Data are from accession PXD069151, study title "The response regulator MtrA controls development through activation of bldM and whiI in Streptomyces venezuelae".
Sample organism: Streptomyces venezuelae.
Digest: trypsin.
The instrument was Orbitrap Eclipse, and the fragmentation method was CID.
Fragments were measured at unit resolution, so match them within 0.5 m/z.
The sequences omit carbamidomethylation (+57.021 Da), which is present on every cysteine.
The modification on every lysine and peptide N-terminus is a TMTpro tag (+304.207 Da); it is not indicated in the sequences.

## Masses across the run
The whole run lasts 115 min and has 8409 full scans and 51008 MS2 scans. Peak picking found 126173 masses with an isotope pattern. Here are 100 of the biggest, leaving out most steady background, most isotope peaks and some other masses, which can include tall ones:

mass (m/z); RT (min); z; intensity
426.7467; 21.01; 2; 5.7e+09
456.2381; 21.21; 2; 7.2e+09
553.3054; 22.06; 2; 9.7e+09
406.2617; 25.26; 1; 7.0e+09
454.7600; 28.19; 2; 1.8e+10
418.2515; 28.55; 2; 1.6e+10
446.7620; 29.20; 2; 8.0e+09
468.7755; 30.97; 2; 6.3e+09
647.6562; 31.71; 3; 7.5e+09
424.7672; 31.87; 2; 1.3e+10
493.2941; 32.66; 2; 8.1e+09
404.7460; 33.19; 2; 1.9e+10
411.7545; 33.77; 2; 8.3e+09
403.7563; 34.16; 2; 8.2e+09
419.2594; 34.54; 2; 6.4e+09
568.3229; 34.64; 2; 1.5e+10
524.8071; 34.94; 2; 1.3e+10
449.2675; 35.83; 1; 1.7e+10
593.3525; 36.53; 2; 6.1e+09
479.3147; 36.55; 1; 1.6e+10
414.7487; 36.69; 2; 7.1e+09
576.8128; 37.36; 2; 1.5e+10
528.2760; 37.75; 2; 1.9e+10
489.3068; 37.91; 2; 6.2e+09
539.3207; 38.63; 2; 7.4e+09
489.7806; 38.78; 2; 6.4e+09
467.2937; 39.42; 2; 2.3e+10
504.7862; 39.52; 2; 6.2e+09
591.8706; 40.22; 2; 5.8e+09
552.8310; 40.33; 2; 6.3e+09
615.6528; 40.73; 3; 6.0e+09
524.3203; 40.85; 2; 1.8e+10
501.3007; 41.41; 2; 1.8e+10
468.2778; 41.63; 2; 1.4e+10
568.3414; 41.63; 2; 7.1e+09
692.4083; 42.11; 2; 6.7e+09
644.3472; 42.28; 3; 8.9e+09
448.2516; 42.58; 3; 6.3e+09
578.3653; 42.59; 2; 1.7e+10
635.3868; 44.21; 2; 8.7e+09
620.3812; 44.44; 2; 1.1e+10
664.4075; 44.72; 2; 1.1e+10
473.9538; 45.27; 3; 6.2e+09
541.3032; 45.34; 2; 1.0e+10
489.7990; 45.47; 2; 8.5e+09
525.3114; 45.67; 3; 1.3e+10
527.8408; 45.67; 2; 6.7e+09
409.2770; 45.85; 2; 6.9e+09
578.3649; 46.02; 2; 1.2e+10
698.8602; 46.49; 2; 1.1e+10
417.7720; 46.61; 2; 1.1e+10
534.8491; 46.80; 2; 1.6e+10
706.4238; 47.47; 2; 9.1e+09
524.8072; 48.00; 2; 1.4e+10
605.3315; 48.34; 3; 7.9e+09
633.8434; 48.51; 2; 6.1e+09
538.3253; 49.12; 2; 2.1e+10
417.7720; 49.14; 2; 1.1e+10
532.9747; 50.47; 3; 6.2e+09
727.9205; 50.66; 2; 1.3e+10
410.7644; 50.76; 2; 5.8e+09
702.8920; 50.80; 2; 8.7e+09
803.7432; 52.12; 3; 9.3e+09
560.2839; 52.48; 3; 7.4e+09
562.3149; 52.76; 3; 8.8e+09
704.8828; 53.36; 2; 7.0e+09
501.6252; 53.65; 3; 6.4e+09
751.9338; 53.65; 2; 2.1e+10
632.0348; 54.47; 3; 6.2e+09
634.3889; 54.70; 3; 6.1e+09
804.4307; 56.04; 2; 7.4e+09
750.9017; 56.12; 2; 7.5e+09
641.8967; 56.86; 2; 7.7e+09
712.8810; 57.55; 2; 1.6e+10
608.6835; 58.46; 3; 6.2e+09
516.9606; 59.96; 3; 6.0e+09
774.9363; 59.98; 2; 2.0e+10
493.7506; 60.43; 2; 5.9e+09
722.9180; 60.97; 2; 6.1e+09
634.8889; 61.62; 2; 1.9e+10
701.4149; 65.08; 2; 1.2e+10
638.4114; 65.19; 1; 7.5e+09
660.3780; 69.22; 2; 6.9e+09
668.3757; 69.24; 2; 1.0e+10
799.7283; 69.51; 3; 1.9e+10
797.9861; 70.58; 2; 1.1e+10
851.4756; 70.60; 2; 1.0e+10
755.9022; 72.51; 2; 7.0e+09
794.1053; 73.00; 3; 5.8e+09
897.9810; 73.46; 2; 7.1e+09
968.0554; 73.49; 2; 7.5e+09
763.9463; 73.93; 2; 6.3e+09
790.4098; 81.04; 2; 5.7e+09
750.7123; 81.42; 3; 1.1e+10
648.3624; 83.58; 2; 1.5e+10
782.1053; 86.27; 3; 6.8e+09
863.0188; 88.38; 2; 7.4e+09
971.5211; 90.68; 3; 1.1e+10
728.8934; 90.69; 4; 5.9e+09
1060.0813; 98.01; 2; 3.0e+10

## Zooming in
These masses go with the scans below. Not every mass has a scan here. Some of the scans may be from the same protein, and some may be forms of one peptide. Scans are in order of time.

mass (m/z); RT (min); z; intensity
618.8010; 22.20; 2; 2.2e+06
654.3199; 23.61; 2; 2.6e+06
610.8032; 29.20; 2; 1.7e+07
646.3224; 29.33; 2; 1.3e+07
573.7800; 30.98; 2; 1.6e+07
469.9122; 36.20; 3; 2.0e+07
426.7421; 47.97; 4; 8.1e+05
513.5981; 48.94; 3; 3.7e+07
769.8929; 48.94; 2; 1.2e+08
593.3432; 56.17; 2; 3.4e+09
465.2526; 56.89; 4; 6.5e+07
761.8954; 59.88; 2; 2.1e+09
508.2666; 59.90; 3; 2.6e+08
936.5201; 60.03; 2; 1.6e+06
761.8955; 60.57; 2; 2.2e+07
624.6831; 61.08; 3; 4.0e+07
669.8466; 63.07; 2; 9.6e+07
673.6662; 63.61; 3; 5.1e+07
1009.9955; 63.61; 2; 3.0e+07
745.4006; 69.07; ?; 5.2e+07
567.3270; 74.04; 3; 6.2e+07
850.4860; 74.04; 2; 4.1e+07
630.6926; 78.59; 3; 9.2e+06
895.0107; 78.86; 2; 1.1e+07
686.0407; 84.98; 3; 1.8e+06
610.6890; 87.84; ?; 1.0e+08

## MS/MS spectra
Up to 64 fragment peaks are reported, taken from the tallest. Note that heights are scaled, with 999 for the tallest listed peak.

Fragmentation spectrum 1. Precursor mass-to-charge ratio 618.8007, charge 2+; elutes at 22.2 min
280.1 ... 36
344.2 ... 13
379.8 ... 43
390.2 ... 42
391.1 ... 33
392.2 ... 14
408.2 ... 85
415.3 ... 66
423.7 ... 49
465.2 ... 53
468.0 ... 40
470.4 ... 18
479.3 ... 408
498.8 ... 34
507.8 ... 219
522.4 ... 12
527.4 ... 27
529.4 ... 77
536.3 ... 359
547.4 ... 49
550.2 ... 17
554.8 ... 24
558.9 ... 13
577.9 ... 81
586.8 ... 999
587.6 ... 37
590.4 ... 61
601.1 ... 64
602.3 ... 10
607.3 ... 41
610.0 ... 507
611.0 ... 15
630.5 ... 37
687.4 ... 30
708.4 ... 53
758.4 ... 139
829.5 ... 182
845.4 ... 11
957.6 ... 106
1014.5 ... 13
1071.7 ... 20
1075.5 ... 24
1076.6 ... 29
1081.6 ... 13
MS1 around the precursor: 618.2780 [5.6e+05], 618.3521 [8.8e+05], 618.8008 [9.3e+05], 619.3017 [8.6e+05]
Peptide candidates:
- SHTGAAQGGM(+15.99), very high, 99%
From: Succinate dehydrogenase flavoprotein subunit (DEJ46_14895, A0A5P2ARP6)
Marked peaks:
- 280.1: y3
- 379.8: b5^2+
- 390.2: y4-H2O
- 408.2: y4
- 479.3: y5
- 507.8: b8^2+
- 529.4: b2
- 536.3: b9^2+
- 607.3: y7
- 610.0: precursor-H2O^2+
- 630.5: b3
- 687.4: b4
- 708.4: y8
- 758.4: b5
- 829.5: b6
- 957.6: b7
- 1014.5: b8
- 1071.7: b9

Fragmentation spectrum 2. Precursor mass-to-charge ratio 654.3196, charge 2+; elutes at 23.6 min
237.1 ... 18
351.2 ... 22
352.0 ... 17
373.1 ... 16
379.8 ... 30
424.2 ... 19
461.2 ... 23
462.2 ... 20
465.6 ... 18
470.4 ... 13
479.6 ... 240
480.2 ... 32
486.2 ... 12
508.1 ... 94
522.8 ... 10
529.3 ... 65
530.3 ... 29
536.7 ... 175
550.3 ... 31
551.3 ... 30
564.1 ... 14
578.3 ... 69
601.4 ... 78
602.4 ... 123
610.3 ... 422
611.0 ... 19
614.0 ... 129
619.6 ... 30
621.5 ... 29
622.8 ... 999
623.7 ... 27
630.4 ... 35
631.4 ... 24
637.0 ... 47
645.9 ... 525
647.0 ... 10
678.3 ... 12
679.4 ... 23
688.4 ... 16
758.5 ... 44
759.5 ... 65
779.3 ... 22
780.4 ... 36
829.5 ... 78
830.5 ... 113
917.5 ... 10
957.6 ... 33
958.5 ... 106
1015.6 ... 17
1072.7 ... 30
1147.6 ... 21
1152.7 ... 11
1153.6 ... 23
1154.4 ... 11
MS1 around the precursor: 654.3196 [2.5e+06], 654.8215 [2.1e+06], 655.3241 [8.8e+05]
Compared with scan 1, this peptide measures about 71.04 Da heavier. Recurring here: that scan's b2, b3, b5, b6, b7, b8^2+ and b9^2+. Shifted by that mass: that scan's y3 to 351.2 (y4 here), y5 to 550.3 (y6 here), y8 to 779.3 (y9 here).
Peptide candidates:
- SHTGAAQGGM(+15.99)A, very high, 99%
From: Succinate dehydrogenase flavoprotein subunit (DEJ46_14895, A0A5P2ARP6)
Marked peaks:
- 237.1: y2
- 351.2: y4
- 461.2: y5-H2O
- 479.6: b7^2+
- 508.1: b8^2+
- 529.3: b2
- 530.3: b2 isotope
- 536.7: b9^2+
- 550.3: y6
- 602.4: a3
- 630.4: b3
- 758.5: b5
- 779.3: y9
- 829.5: b6
- 957.6: b7

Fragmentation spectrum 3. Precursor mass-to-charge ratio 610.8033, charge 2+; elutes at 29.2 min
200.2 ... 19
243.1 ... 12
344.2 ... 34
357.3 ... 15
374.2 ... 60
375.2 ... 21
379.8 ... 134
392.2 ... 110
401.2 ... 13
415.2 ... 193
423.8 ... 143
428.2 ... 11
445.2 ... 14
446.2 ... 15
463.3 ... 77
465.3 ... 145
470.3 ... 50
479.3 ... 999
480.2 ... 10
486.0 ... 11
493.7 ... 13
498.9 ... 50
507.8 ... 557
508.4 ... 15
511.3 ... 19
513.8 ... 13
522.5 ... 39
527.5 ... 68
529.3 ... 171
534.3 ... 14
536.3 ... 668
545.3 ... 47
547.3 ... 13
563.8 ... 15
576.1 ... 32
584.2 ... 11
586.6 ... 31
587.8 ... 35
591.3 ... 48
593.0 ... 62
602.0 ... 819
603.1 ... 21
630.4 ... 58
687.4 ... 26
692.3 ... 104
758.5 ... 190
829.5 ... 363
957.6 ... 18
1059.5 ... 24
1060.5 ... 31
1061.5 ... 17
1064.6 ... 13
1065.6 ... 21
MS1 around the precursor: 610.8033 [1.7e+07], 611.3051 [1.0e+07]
Relative to scan 1, the neutral mass is about 15.99 Da lighter. Shared peaks include that scan's b2, b3, b4, b5, b5^2+, b7, b8^2+ and b9^2+. Moved by the same mass: that scan's y4 to 392.2, y5 to 463.3, y7 to 591.3, y8 to 692.3.
Peptide candidates:
- SHTGAAQGGM, very high, 99%
From: Succinate dehydrogenase flavoprotein subunit (DEJ46_14895, A0A5P2ARP6)
Marked peaks:
- 374.2: y4-H2O
- 379.8: b5^2+
- 392.2: y4
- 415.2: y9^2+ or b6^2+
- 463.3: y5
- 479.3: b7^2+
- 507.8: b8^2+
- 529.3: b2
- 536.3: b9^2+
- 591.3: y7
- 602.0: precursor-H2O^2+
- 630.4: b3
- 687.4: b4
- 692.3: y8
- 758.5: b5
- 829.5: b6 or y9
- 957.6: b7

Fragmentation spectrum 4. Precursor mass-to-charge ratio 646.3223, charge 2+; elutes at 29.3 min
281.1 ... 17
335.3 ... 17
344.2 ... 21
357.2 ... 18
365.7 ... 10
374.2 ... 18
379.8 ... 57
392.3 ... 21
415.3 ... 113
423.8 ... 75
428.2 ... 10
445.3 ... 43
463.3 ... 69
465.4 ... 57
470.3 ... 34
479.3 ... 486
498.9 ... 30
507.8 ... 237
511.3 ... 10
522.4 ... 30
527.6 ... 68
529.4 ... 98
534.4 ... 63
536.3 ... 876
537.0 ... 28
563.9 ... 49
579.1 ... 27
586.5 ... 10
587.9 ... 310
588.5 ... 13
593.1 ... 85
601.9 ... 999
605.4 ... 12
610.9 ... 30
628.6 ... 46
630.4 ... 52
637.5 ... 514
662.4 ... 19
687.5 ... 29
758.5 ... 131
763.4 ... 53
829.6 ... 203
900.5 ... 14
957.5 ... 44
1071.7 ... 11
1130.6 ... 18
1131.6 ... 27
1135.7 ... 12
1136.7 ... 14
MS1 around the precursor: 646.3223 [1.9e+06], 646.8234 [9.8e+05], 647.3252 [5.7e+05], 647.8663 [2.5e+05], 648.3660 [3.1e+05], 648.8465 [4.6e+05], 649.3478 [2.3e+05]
Relative to scan 2, the neutral mass is about 15.99 Da lighter. Recurring here: that scan's b2, b3, b5, b6, b7, b7^2+, b8^2+ and b9^2+. Moved by the same mass: that scan's y6 to 534.4, y9 to 763.4.
Peptide candidates:
- SHTGAAQGGMA, very high, 99%
From: Succinate dehydrogenase flavoprotein subunit (DEJ46_14895, A0A5P2ARP6)
Marked peaks:
- 379.8: b5^2+
- 392.3: b1
- 415.3: b6^2+
- 445.3: y5-H2O
- 463.3: y5
- 479.3: b7^2+
- 507.8: b8^2+
- 511.3: b2-H2O
- 529.4: b2
- 534.4: y6
- 536.3: b9^2+
- 593.1: b10-H2O^2+
- 601.9: b10^2+
- 630.4: b3
- 637.5: precursor-H2O^2+
- 687.5: b4
- 758.5: b5
- 763.4: y9
- 829.6: b6
- 957.5: b7

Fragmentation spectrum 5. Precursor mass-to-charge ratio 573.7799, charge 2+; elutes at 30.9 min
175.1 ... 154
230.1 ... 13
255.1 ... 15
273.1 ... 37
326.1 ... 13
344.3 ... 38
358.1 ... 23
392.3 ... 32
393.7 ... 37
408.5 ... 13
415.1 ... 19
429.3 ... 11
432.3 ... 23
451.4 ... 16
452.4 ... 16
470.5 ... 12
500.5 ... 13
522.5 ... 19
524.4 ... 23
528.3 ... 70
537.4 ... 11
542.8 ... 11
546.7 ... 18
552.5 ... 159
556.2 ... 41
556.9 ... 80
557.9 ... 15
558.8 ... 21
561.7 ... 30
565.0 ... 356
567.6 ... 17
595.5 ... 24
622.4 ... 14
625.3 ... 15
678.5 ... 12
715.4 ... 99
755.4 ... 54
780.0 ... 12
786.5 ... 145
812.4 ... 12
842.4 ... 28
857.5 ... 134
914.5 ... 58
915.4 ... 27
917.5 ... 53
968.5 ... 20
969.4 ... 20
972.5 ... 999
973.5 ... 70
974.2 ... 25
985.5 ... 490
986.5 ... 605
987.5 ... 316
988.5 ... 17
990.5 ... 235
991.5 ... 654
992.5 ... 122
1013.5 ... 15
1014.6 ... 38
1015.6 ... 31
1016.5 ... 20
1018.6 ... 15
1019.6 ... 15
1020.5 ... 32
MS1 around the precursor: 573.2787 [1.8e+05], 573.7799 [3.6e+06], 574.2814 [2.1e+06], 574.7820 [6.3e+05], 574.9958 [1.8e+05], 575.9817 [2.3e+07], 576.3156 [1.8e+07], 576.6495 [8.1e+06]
Peptide candidates:
- SCYAADR, very high, 99%
From: Succinate dehydrogenase flavoprotein subunit (DEJ46_14895, A0A5P2ARP6)
Marked peaks:
- 175.1: y1
- 273.1: y2-NH3
- 344.3: y3-NH3
- 392.3: b1
- 432.3: y4
- 524.4: a2
- 552.5: b2
- 565.0: precursor-H2O^2+
- 595.5: y5
- 715.4: b3
- 755.4: y6
- 786.5: b4
- 857.5: b5
- 972.5: b6
- 973.5: b6 isotope

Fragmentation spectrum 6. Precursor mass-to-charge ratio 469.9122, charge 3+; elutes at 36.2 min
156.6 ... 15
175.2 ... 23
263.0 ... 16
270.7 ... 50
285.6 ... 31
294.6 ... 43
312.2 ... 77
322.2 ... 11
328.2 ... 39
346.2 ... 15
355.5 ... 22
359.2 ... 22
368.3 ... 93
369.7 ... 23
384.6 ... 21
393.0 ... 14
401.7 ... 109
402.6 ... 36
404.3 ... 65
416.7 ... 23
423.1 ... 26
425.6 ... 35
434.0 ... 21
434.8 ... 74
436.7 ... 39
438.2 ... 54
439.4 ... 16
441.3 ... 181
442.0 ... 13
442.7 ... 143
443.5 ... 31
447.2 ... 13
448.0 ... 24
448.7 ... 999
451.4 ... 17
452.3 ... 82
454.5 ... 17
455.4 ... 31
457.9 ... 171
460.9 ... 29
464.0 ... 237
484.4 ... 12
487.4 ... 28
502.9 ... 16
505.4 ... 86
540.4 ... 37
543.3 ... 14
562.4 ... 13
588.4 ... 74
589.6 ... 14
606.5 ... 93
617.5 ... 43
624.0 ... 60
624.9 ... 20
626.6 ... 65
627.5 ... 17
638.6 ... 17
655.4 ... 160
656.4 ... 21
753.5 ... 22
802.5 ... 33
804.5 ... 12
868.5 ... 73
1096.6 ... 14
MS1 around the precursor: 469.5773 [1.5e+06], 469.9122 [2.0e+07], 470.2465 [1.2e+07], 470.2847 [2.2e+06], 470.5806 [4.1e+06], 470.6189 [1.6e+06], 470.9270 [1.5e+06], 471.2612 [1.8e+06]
Peptide candidates:
- VTTM(+15.99)DVEHR, very high, 99%
From: DNA gyrase subunit B (gyrB, A0A5P2ASU7)
Marked peaks:
- 175.2: y1
- 270.7: y4^2+
- 312.2: y2
- 328.2: y5^2+
- 368.3: b4-H2O^2+
- 401.7: y6^2+
- 404.3: b1
- 434.8: b5^2+
- 441.3: y3
- 452.3: y7^2+
- 464.0: precursor-H2O^3+
- 487.4: b2-H2O
- 505.4: b2
- 540.4: y4
- 588.4: b3-H2O
- 589.6: b3-H2O isotope
- 606.5: b3
- 617.5: b8^2+
- 655.4: y5
- 656.4: y5 isotope
- 753.5: b4
- 802.5: y6
- 868.5: b5
- 1096.6: b7

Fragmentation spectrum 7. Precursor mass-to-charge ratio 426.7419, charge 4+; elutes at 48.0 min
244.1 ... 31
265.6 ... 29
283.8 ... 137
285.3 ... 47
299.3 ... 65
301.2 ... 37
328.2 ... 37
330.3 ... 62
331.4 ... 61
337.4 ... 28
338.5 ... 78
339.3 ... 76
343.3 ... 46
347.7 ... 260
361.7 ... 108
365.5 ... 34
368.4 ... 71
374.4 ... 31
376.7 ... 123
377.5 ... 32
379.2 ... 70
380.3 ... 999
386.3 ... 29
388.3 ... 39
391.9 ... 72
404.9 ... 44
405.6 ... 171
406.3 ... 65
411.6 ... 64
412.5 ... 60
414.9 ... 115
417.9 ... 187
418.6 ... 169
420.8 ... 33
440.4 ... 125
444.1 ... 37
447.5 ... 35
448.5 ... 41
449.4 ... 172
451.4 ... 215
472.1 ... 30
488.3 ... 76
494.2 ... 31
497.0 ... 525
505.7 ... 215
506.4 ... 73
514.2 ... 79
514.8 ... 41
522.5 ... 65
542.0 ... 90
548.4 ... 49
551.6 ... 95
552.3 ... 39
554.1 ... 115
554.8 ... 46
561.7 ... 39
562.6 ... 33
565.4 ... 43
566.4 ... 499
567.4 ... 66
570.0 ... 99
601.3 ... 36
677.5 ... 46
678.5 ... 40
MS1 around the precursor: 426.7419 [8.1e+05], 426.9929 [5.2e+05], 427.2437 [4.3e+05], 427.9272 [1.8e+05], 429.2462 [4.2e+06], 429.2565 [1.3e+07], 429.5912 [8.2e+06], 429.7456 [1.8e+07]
Peptide candidates:
- YENVSIQDK, high, 90%
From: Succinate dehydrogenase flavoprotein subunit (DEJ46_14895, A0A5P2ARP6)
Marked peaks:
- 283.8: y2^2+
- 347.7: y3^2+
- 405.6: b4^2+
- 440.4: b5-H2O^2+ or a1
- 449.4: b5^2+
- 451.4: y1
- 497.0: b6-H2O^2+ or y6^2+
- 505.7: b6^2+
- 554.1: y7^2+
- 566.4: y2
- 567.4: y2 isotope
- 570.0: b7^2+

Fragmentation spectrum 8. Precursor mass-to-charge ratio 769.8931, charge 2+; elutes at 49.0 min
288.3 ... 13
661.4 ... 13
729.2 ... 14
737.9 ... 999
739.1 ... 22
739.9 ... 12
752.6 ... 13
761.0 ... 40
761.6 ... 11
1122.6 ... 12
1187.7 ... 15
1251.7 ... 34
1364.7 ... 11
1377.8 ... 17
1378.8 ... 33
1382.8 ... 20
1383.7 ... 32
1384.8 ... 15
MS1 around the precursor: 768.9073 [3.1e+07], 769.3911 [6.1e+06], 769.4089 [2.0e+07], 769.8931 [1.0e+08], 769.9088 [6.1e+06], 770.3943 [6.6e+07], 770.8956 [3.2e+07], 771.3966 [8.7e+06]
Peptide candidates:
- GLGEM(+15.99)NAEELR, high, 90%
From: DNA gyrase subunit B (gyrB, A0A5P2ASU7)
Marked peaks:
- 288.3: y2
- 761.0: precursor-H2O^2+
- 1122.6: b8
- 1251.7: b9
- 1364.7: b10

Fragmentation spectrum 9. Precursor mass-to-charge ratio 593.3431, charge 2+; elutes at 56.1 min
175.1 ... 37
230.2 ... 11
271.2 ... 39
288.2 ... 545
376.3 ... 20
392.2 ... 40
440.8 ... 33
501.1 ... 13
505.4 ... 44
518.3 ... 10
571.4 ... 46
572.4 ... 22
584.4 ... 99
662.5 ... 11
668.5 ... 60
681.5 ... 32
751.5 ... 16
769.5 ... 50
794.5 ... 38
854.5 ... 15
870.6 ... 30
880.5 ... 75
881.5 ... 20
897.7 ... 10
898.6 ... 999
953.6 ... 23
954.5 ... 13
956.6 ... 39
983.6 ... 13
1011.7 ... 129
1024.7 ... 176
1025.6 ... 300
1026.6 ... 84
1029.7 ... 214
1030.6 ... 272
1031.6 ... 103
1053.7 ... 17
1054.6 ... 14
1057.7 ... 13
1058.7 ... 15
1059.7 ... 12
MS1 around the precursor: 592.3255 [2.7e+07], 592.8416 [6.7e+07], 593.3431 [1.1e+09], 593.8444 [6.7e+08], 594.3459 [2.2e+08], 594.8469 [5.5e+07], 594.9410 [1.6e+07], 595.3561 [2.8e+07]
Peptide candidates:
- SIYTEIR, very high, 99%
From: Succinate dehydrogenase flavoprotein subunit (DEJ46_14895, A0A5P2ARP6)
Marked peaks:
- 175.1: y1
- 271.2: y2-NH3
- 288.2: y2
- 392.2: b1
- 505.4: b2
- 584.4: precursor-H2O^2+
- 668.5: b3
- 681.5: y5
- 751.5: b4-H2O
- 769.5: b4
- 794.5: y6
- 870.6: a5
- 880.5: b5-H2O
- 881.5: b5-H2O isotope
- 898.6: b5
- 1011.7: b6

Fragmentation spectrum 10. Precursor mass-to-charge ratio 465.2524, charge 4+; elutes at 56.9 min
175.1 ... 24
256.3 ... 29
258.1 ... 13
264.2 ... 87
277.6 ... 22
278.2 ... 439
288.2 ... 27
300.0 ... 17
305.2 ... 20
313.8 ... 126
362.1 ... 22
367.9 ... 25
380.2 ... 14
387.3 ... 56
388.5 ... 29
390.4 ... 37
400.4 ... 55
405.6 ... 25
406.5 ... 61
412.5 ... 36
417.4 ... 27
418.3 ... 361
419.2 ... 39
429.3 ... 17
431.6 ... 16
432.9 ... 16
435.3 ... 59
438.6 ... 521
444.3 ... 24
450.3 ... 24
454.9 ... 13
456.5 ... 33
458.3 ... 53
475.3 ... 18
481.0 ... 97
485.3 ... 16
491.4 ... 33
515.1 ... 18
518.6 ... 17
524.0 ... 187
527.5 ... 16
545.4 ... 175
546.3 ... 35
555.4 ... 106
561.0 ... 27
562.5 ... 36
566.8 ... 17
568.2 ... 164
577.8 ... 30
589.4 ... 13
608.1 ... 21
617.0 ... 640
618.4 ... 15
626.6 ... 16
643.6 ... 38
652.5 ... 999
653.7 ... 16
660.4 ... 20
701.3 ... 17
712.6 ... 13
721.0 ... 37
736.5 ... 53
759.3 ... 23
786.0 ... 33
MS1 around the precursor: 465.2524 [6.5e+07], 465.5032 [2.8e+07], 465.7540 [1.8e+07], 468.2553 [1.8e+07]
Peptide candidates:
- LHAWDRDDSAVLR, very high, 99%
From: Uncharacterized protein (DEJ46_30590, A0A5P2AXJ4)
Marked peaks:
- 175.1: y1
- 278.2: b2^2+
- 288.2: y2
- 313.8: b3^2+
- 387.3: y3
- 390.4: a1
- 418.3: b1
- 419.2: b1 isotope
- 438.6: b8^3+
- 458.3: y4
- 481.0: y12^3+
- 524.0: y9^2+
- 545.4: y5
- 546.3: y5 isotope
- 555.4: b2
- 617.0: y10^2+
- 652.5: y11^2+
- 660.4: y6
- 721.0: y12^2+
- 736.5: b10^2+
- 786.0: b11^2+

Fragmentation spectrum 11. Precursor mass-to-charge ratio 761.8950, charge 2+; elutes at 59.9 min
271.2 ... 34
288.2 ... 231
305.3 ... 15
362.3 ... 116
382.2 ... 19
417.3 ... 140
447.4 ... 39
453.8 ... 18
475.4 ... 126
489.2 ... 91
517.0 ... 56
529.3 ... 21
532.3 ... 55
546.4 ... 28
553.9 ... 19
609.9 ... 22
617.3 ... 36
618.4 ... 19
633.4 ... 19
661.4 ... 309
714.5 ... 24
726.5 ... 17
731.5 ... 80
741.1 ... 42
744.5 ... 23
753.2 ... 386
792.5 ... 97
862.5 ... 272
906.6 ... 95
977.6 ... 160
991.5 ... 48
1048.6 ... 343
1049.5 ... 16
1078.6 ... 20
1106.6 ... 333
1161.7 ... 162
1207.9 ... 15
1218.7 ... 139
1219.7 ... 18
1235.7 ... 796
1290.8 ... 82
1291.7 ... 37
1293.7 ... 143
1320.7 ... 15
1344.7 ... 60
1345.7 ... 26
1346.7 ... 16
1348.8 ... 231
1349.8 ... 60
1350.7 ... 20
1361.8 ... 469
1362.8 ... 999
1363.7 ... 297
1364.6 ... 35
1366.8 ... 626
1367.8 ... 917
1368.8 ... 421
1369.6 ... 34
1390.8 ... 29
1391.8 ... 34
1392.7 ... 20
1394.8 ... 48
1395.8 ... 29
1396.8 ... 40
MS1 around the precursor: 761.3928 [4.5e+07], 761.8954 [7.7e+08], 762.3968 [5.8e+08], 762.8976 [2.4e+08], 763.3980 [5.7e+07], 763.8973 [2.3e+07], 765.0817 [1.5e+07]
Against scan 8, the neutral mass is about 16.00 Da lighter. The peaks in common include scan 8's y2. Shifted by that mass: that scan's b8 to 1106.6, b9 to 1235.7, b10 to 1348.8.
Peptide candidates:
- GLGEMNAEELR, very high, 99%
From: DNA gyrase subunit B (gyrB, A0A5P2ASU7)
Marked peaks:
- 271.2: y2-NH3
- 288.2: y2
- 362.3: b1
- 417.3: y3
- 447.4: a2
- 475.4: b2
- 529.3: y4-NH3
- 532.3: b3
- 546.4: y4
- 617.3: y5
- 618.4: y5 isotope
- 661.4: b4
- 714.5: y6-NH3
- 731.5: y6
- 753.2: precursor-H2O^2+
- 792.5: b5
- 862.5: y7
- 906.6: b6
- 977.6: b7
- 991.5: y8
- 1048.6: y9
- 1049.5: y9 isotope
- 1078.6: a8
- 1106.6: b8
- 1161.7: y10
- 1218.7: b9-NH3
- 1219.7: b9-NH3 isotope
- 1235.7: b9
- 1348.8: b10
- 1349.8: b10 isotope

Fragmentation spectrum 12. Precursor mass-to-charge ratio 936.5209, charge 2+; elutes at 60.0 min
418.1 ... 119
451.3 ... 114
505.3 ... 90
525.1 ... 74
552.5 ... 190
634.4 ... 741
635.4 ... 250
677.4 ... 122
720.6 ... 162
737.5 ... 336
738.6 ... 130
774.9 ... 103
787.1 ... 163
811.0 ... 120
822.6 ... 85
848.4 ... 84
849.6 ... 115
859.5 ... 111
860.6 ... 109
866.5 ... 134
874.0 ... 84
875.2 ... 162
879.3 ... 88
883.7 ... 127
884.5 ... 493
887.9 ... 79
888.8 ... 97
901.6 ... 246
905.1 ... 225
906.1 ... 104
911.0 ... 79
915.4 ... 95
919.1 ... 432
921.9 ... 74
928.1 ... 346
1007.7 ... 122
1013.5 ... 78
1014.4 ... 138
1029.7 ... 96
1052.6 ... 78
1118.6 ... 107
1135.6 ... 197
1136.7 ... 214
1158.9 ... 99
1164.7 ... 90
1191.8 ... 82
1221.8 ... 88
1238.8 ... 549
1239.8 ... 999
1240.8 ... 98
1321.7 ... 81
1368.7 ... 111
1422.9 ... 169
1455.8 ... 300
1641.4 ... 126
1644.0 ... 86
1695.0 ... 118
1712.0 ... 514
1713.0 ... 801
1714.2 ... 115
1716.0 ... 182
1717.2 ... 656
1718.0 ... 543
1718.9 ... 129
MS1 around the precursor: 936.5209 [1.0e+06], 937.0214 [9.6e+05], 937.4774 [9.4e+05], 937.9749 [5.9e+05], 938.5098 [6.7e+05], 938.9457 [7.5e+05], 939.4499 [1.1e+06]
Peptide candidates:
- LSEPQFEGQTK, very high, 99%
From: DNA gyrase subunit B (gyrB, A0A5P2ASU7)
Marked peaks:
- 451.3: y1
- 505.3: b2
- 552.5: y2
- 634.4: b3
- 635.4: b3 isotope
- 720.6: y4-NH3
- 737.5: y4
- 738.6: y4 isotope
- 849.6: y5-NH3
- 859.5: b5
- 866.5: y5
- 1013.5: y6
- 1118.6: b7-NH3
- 1135.6: b7
- 1164.7: a8
- 1221.8: y8-NH3
- 1238.8: y8

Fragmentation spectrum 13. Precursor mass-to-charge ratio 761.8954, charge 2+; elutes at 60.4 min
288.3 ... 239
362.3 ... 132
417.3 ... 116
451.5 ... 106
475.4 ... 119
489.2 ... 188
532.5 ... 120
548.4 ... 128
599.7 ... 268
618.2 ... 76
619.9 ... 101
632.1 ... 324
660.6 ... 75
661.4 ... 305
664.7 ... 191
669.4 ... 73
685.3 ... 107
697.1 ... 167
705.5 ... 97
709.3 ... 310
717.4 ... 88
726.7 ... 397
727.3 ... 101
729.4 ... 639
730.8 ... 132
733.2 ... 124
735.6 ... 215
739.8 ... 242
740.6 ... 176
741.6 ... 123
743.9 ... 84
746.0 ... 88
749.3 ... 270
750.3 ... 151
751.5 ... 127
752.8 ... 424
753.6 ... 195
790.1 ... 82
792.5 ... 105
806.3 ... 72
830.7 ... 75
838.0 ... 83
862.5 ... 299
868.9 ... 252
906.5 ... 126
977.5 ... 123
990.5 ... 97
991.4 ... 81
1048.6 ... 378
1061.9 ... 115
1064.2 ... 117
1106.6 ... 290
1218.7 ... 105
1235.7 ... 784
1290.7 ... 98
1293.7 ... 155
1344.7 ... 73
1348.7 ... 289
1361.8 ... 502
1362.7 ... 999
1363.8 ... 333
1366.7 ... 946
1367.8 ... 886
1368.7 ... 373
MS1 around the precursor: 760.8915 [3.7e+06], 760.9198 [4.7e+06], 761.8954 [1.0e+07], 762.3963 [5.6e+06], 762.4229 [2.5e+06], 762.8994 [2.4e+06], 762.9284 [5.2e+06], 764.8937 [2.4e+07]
The same precursor as scan 11. The peaks in common include that scan's b7, b8, b9, b10, y2, y3, y7 and y9.
Peptide candidates:
- GLGEMNAEELR, very high, 99%
From: DNA gyrase subunit B (gyrB, A0A5P2ASU7)
Marked peaks:
- 288.3: y2
- 362.3: b1
- 417.3: y3
- 475.4: b2
- 532.5: b3
- 661.4: b4
- 752.8: precursor-H2O^2+
- 792.5: b5
- 862.5: y7
- 906.5: b6
- 977.5: b7
- 1048.6: y9
- 1106.6: b8
- 1218.7: b9-NH3
- 1235.7: b9
- 1348.7: b10

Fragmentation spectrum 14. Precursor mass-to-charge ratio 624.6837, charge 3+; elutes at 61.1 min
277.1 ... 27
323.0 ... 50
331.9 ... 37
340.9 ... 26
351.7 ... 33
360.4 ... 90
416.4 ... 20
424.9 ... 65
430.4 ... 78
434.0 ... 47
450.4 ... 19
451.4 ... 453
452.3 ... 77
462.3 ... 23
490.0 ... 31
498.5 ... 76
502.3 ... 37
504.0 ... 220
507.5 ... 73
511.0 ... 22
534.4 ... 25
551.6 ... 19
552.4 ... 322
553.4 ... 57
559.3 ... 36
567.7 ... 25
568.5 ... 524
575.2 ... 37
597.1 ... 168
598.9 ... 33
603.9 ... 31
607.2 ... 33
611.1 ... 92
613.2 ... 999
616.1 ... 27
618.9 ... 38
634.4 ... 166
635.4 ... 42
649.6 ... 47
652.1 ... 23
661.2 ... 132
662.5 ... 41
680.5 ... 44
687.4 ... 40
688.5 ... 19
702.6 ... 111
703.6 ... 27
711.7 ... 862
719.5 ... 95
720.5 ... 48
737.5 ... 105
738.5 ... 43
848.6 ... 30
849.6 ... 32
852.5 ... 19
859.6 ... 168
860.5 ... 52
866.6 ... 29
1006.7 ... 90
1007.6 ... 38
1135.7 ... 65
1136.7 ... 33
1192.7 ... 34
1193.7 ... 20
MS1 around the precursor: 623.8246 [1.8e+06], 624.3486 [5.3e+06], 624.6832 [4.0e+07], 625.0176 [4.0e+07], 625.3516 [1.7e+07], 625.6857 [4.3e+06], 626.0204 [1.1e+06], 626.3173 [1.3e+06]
The same neutral mass as scan 12, at another charge. The peaks in common include scan 12's b3, b5, b7, y1, y2, y4 and y5.
Peptide candidates:
- LSEPQFEGQTK, very high, 99%
From: DNA gyrase subunit B (gyrB, A0A5P2ASU7)
Marked peaks:
- 430.4: b5^2+
- 434.0: y5^2+
- 451.4: y1
- 452.3: y1 isotope
- 504.0: b6^2+
- 507.5: y6^2+
- 534.4: y2-H2O
- 552.4: y2
- 553.4: y2 isotope
- 568.5: b7^2+
- 597.1: b8^2+
- 611.1: y8-H2O^2+
- 634.4: b3
- 635.4: b3 isotope
- 661.2: b9^2+
- 662.5: y3-H2O
- 680.5: y3
- 702.6: b10-H2O^2+
- 711.7: b10^2+
- 737.5: y4
- 738.5: y4 isotope
- 848.6: y5-H2O
- 859.6: b5
- 860.5: b5 isotope
- 866.6: y5
- 1006.7: b6
- 1007.6: b6 isotope
- 1135.7: b7
- 1136.7: b7 isotope
- 1192.7: b8
- 1193.7: b8 isotope

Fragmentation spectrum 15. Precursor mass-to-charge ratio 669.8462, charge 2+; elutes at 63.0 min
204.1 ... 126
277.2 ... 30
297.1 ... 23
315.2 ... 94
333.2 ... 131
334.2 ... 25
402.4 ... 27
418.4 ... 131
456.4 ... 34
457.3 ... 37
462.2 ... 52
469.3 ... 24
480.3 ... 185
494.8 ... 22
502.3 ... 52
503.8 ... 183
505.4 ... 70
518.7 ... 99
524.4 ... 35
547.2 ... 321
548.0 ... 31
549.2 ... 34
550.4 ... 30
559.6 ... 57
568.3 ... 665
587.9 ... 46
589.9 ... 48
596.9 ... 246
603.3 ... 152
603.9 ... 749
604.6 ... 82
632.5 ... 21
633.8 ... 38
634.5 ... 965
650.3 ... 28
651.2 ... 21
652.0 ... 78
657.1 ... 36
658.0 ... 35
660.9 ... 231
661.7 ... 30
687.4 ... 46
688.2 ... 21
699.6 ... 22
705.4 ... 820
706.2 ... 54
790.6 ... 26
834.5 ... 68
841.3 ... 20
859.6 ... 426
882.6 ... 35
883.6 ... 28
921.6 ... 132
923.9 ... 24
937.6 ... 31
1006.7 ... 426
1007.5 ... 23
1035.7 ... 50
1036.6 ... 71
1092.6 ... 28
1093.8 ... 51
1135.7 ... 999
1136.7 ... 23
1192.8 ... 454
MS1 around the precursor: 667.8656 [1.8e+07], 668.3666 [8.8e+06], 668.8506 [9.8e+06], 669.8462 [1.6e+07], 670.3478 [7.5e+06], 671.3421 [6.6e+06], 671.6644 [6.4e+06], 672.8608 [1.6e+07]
Compared with scan 12, this peptide measures about 533.35 Da lighter. Shared peaks include scan 12's b2, b3, b5 and b7. Moved by the same mass: that scan's y4 to 204.1 (y2 here), y5 to 333.2 (y3 here), y6 to 480.3 (y4 here), y8 to 705.4 (y6 here).
Peptide candidates:
- LSEPQFEGQ, very high, 99%
From: DNA gyrase subunit B (gyrB, A0A5P2ASU7)
Marked peaks:
- 204.1: y2
- 315.2: y3-H2O
- 333.2: y3
- 418.4: b1
- 462.2: y4-H2O
- 480.3: y4
- 505.4: b2
- 634.5: b3
- 660.9: precursor-H2O^2+
- 687.4: y6-H2O
- 688.2: y6-H2O isotope
- 705.4: y6
- 706.2: y6 isotope
- 834.5: y7
- 859.6: b5
- 921.6: y8
- 1006.7: b6
- 1007.5: b6 isotope
- 1135.7: b7
- 1136.7: b7 isotope
- 1192.8: b8

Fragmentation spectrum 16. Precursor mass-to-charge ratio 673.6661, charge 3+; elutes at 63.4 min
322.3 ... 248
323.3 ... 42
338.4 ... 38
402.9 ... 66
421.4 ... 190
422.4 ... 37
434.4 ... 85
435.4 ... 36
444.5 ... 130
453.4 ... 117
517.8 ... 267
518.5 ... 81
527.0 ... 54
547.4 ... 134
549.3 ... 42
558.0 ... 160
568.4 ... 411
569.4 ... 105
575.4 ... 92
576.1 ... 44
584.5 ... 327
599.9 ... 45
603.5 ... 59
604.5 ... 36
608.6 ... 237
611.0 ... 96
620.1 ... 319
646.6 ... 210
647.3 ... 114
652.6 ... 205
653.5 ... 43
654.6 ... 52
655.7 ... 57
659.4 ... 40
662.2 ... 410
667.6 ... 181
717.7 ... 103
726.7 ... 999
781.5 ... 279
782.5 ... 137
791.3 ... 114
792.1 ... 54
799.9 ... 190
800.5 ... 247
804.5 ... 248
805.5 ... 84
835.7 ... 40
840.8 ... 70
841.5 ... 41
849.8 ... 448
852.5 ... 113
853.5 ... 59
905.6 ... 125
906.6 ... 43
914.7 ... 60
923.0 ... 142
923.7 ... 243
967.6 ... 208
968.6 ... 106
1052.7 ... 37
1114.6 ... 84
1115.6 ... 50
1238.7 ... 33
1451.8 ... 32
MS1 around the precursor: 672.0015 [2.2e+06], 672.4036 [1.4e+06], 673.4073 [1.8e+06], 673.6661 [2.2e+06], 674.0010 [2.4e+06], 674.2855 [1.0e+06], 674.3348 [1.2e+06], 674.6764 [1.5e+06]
Peptide candidates:
- ELQETM(+15.99)DANVM(+15.99)VFR, very high, 99%
From: Succinate dehydrogenase flavoprotein subunit (DEJ46_14895, A0A5P2ARP6)
Marked peaks:
- 322.3: y2
- 421.4: y3
- 422.4: y3 isotope
- 434.4: b1
- 453.4: b5^2+
- 547.4: b2
- 558.0: y9^2+
- 568.4: y4
- 569.4: y4 isotope
- 575.4: b7-H2O^2+
- 584.5: b7^2+
- 608.6: y10^2+
- 611.0: b8-H2O^2+
- 620.1: b8^2+
- 667.6: y5
- 717.7: b10-H2O^2+
- 726.7: b10^2+
- 781.5: y6
- 782.5: y6 isotope
- 799.9: b11^2+
- 804.5: b4
- 805.5: b4 isotope
- 849.8: b12^2+
- 852.5: y7
- 853.5: y7 isotope
- 905.6: b5
- 906.6: b5 isotope
- 923.0: b13^2+
- 967.6: y8
- 968.6: y8 isotope
- 1052.7: b6
- 1114.6: y9
- 1115.6: y9 isotope
- 1238.7: b8
- 1451.8: b10

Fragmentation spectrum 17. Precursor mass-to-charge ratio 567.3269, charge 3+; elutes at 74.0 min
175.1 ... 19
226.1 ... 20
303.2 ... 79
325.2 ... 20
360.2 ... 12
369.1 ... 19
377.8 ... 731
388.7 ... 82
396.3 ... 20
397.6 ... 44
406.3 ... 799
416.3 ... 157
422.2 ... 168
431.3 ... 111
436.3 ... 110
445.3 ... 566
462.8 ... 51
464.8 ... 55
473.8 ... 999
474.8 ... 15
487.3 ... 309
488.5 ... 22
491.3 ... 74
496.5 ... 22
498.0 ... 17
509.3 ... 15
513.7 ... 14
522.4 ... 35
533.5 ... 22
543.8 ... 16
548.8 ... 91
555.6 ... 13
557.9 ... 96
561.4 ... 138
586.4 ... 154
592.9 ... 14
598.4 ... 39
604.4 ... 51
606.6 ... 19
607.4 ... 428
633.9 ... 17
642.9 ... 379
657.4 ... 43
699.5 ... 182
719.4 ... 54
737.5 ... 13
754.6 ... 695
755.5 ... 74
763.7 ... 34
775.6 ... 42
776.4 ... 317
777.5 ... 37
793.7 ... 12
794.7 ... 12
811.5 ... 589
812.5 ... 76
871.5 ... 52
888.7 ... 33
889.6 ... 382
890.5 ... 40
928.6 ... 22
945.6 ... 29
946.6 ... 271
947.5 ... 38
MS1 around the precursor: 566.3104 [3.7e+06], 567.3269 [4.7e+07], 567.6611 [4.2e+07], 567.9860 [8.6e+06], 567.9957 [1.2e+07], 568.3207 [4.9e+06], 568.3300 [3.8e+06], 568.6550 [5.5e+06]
Peptide candidates:
- DLADGIGPAVALQR, very high, 99%
From: Formimidoylglutamate deiminase (DEJ46_24230, A0A5P2AY36)
Marked peaks:
- 303.2: y2
- 377.8: y7^2+
- 388.7: b5^2+
- 406.3: y8^2+
- 416.3: y3
- 445.3: b6^2+
- 462.8: y9^2+
- 464.8: b7-H2O^2+
- 473.8: b7^2+
- 487.3: y4
- 488.5: y4 isotope
- 491.3: y10^2+
- 522.4: b8^2+
- 533.5: b2
- 548.8: y11^2+ or b9-H2O^2+
- 557.9: b9^2+
- 561.4: precursor-H2O^3+
- 586.4: y5
- 598.4: b10-H2O^2+
- 604.4: b3
- 607.4: b10^2+
- 642.9: b11^2+
- 657.4: y6
- 699.5: b12^2+
- 719.4: b4
- 754.6: y7
- 755.5: y7 isotope
- 763.7: b13^2+
- 776.4: b5
- 777.5: b5 isotope
- 811.5: y8
- 812.5: y8 isotope
- 871.5: b6-H2O
- 889.6: b6
- 890.5: b6 isotope
- 928.6: b7-H2O
- 946.6: b7
- 947.5: b7 isotope

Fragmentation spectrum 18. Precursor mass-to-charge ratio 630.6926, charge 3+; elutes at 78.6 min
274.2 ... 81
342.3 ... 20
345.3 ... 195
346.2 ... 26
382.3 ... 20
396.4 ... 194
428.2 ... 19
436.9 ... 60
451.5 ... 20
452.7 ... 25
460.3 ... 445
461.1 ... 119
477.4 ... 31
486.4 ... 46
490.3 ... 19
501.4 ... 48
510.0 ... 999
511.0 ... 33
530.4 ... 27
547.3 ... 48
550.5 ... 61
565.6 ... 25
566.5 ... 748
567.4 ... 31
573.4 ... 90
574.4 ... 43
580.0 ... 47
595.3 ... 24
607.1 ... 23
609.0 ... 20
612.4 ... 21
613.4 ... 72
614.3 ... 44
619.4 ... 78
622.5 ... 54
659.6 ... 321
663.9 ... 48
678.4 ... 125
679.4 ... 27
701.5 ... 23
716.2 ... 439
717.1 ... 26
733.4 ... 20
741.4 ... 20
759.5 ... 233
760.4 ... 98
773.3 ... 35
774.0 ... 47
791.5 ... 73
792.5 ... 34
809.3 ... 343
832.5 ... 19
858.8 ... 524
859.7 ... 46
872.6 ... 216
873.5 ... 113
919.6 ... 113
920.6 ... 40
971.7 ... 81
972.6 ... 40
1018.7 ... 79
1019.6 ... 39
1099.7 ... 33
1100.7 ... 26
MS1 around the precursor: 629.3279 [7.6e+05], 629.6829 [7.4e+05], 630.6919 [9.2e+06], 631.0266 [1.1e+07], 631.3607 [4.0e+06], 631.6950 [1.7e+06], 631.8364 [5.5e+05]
Peptide candidates:
- TASNIQVLEGLDAVR, very high, 99%
From: DNA gyrase subunit B (gyrB, A0A5P2ASU7)
Marked peaks:
- 274.2: y2
- 345.3: y3
- 396.4: b5^2+
- 436.9: y8^2+
- 460.3: y4
- 486.4: y9^2+
- 510.0: b7^2+
- 550.5: y10^2+
- 566.5: b8^2+
- 573.4: y5
- 574.4: y5 isotope
- 607.1: y11^2+
- 612.4: y6-H2O
- 613.4: y6-NH3
- 659.6: b10^2+
- 663.9: y12^2+
- 678.4: b4
- 679.4: b4 isotope
- 716.2: b11^2+
- 759.5: y7
- 760.4: y7 isotope
- 791.5: b5
- 792.5: b5 isotope
- 809.3: b13^2+
- 858.8: b14^2+
- 872.6: y8
- 873.5: y8 isotope
- 919.6: b6
- 920.6: b6 isotope
- 971.7: y9
- 972.6: y9 isotope
- 1018.7: b7
- 1019.6: b7 isotope
- 1099.7: y10
- 1100.7: y10 isotope

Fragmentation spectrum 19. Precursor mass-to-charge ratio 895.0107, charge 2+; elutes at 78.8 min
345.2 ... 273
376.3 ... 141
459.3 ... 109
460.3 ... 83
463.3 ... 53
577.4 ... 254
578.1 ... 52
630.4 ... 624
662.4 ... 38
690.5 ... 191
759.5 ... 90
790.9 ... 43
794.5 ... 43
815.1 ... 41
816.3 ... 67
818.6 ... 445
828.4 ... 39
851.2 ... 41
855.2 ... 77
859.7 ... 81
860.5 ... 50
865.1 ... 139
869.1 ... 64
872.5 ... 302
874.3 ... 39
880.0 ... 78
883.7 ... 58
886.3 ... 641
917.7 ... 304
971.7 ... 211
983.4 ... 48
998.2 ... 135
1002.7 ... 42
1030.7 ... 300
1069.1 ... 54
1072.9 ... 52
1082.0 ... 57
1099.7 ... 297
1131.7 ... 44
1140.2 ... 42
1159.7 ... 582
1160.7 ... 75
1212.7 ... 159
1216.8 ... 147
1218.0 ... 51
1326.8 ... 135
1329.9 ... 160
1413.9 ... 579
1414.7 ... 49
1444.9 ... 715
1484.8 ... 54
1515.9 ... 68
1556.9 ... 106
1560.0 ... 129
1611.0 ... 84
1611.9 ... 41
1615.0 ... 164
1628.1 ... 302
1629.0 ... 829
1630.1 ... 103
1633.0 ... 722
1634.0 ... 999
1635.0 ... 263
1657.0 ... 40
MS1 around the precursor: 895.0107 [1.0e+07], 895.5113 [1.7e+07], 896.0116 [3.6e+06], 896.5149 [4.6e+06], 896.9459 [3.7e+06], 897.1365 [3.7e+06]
Against scan 18, the neutral mass is about 101.05 Da lighter. The peaks in common include scan 18's y3, y4, y7, y8, y9 and y10. Shifted by that mass: scan 18's b4 to 577.4 (b3 here), b5 to 690.5 (b4 here), b6 to 818.6 (b5 here), b7 to 917.7 (b6 here).
Peptide candidates:
- ASNIQVLEGLDAVR, very high, 99%
From: DNA gyrase subunit B (gyrB, A0A5P2ASU7)
Marked peaks:
- 345.2: y3
- 376.3: b1
- 460.3: y4
- 463.3: b2
- 577.4: b3
- 630.4: y6
- 662.4: a4
- 690.5: b4
- 759.5: y7
- 818.6: b5
- 872.5: y8
- 886.3: precursor-H2O^2+
- 917.7: b6
- 971.7: y9
- 1002.7: a7
- 1030.7: b7
- 1099.7: y10
- 1131.7: a8
- 1159.7: b8
- 1160.7: b8 isotope
- 1212.7: y11
- 1216.8: b9
- 1326.8: y12
- 1329.9: b10
- 1413.9: y13
- 1414.7: y13 isotope
- 1444.9: b11
- 1515.9: b12
- 1615.0: b13

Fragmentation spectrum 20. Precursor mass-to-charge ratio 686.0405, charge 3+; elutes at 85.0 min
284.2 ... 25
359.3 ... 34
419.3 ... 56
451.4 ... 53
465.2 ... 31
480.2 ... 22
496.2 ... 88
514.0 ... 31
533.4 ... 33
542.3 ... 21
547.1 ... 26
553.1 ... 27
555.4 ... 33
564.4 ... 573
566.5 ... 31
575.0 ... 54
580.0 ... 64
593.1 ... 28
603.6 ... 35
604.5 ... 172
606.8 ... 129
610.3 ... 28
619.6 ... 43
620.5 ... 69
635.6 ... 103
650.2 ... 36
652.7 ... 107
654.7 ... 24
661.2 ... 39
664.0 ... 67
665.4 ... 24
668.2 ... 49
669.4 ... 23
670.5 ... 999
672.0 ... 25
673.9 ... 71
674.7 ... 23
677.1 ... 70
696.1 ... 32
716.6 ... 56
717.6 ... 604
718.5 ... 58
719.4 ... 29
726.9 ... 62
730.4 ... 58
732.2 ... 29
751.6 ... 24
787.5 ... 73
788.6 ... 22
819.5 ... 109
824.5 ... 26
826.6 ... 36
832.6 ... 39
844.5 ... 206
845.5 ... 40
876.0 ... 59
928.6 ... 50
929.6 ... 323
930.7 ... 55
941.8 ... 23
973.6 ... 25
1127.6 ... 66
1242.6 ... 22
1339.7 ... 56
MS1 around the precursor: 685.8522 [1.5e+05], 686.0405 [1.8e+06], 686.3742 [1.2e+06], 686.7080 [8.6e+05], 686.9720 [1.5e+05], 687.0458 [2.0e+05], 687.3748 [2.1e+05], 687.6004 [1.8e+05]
Peptide candidates:
- SIVLPDPGEGGPDVLMR, very high, 99%
From: Transcriptional regulator (DEJ50_00650, A0A5P2CXT5)
Marked peaks:
- 419.3: y3
- 564.4: y11^2+
- 604.5: b3
- 606.8: b9^2+
- 635.6: b10^2+
- 664.0: b11^2+
- 670.5: y13^2+
- 717.6: b4
- 718.5: b4 isotope
- 726.9: y14^2+
- 730.4: y6
- 787.5: y7
- 788.6: y7 isotope
- 819.5: b14^2+
- 844.5: y8
- 845.5: y8 isotope
- 876.0: b15^2+
- 929.6: b6
- 930.7: b6 isotope
- 973.6: y9
- 1127.6: y11
- 1242.6: y12
- 1339.7: y13

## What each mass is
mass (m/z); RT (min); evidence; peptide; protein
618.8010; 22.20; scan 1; SHTGAAQGGM(+15.99); Succinate dehydrogenase flavoprotein subunit (A0A5P2ARP6)
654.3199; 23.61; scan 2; SHTGAAQGGM(+15.99)A; Succinate dehydrogenase flavoprotein subunit (A0A5P2ARP6)
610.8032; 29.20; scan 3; SHTGAAQGGM; Succinate dehydrogenase flavoprotein subunit (A0A5P2ARP6)
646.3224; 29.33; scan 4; SHTGAAQGGMA; Succinate dehydrogenase flavoprotein subunit (A0A5P2ARP6)
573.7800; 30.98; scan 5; SCYAADR; Succinate dehydrogenase flavoprotein subunit (A0A5P2ARP6)
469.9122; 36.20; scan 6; VTTM(+15.99)DVEHR; gyrB
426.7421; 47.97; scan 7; YENVSIQDK; Succinate dehydrogenase flavoprotein subunit (A0A5P2ARP6)
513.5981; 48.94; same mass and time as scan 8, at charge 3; GLGEM(+15.99)NAEELR; gyrB
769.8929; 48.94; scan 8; GLGEM(+15.99)NAEELR; gyrB
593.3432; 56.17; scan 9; SIYTEIR; Succinate dehydrogenase flavoprotein subunit (A0A5P2ARP6)
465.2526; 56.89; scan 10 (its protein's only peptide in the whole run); LHAWDRDDSAVLR; Uncharacterized protein (A0A5P2AXJ4) (rests on one peptide)
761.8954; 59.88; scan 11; GLGEMNAEELR; gyrB
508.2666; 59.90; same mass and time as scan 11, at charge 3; GLGEMNAEELR; gyrB
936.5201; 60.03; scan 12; LSEPQFEGQTK; gyrB
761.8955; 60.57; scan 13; GLGEMNAEELR; gyrB
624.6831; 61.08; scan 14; LSEPQFEGQTK; gyrB
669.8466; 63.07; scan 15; LSEPQFEGQ; gyrB
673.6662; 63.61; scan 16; ELQETM(+15.99)DANVM(+15.99)VFR; Succinate dehydrogenase flavoprotein subunit (A0A5P2ARP6)
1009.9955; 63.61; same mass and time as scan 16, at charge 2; ELQETM(+15.99)DANVM(+15.99)VFR; Succinate dehydrogenase flavoprotein subunit (A0A5P2ARP6)
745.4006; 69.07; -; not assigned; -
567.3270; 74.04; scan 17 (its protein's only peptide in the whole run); DLADGIGPAVALQR; Formimidoylglutamate deiminase (A0A5P2AY36) (rests on one peptide)
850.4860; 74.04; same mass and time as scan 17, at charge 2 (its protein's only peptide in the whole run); DLADGIGPAVALQR; Formimidoylglutamate deiminase (A0A5P2AY36) (rests on one peptide)
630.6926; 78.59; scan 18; TASNIQVLEGLDAVR; gyrB
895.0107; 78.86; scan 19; ASNIQVLEGLDAVR; gyrB
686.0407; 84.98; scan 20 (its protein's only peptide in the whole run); SIVLPDPGEGGPDVLMR; Transcriptional regulator (A0A5P2CXT5) (rests on one peptide)
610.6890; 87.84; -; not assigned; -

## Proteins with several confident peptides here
- Scans 1, 2, 3, 4, 5, 7, 9 and 16: 6 peptides of Succinate dehydrogenase flavoprotein subunit (DEJ46_14895, A0A5P2ARP6). These scans cover residues 41-51, 131-137, 292-298, 456-469 and 488-496 of its 584 residues.
- Scans 6, 8, 11, 12, 13, 14, 15, 18 and 19: 6 peptides of DNA gyrase subunit B (gyrB, A0A5P2ASU7). These scans cover residues 22-36, 364-374 and 613-632 of its 676 residues.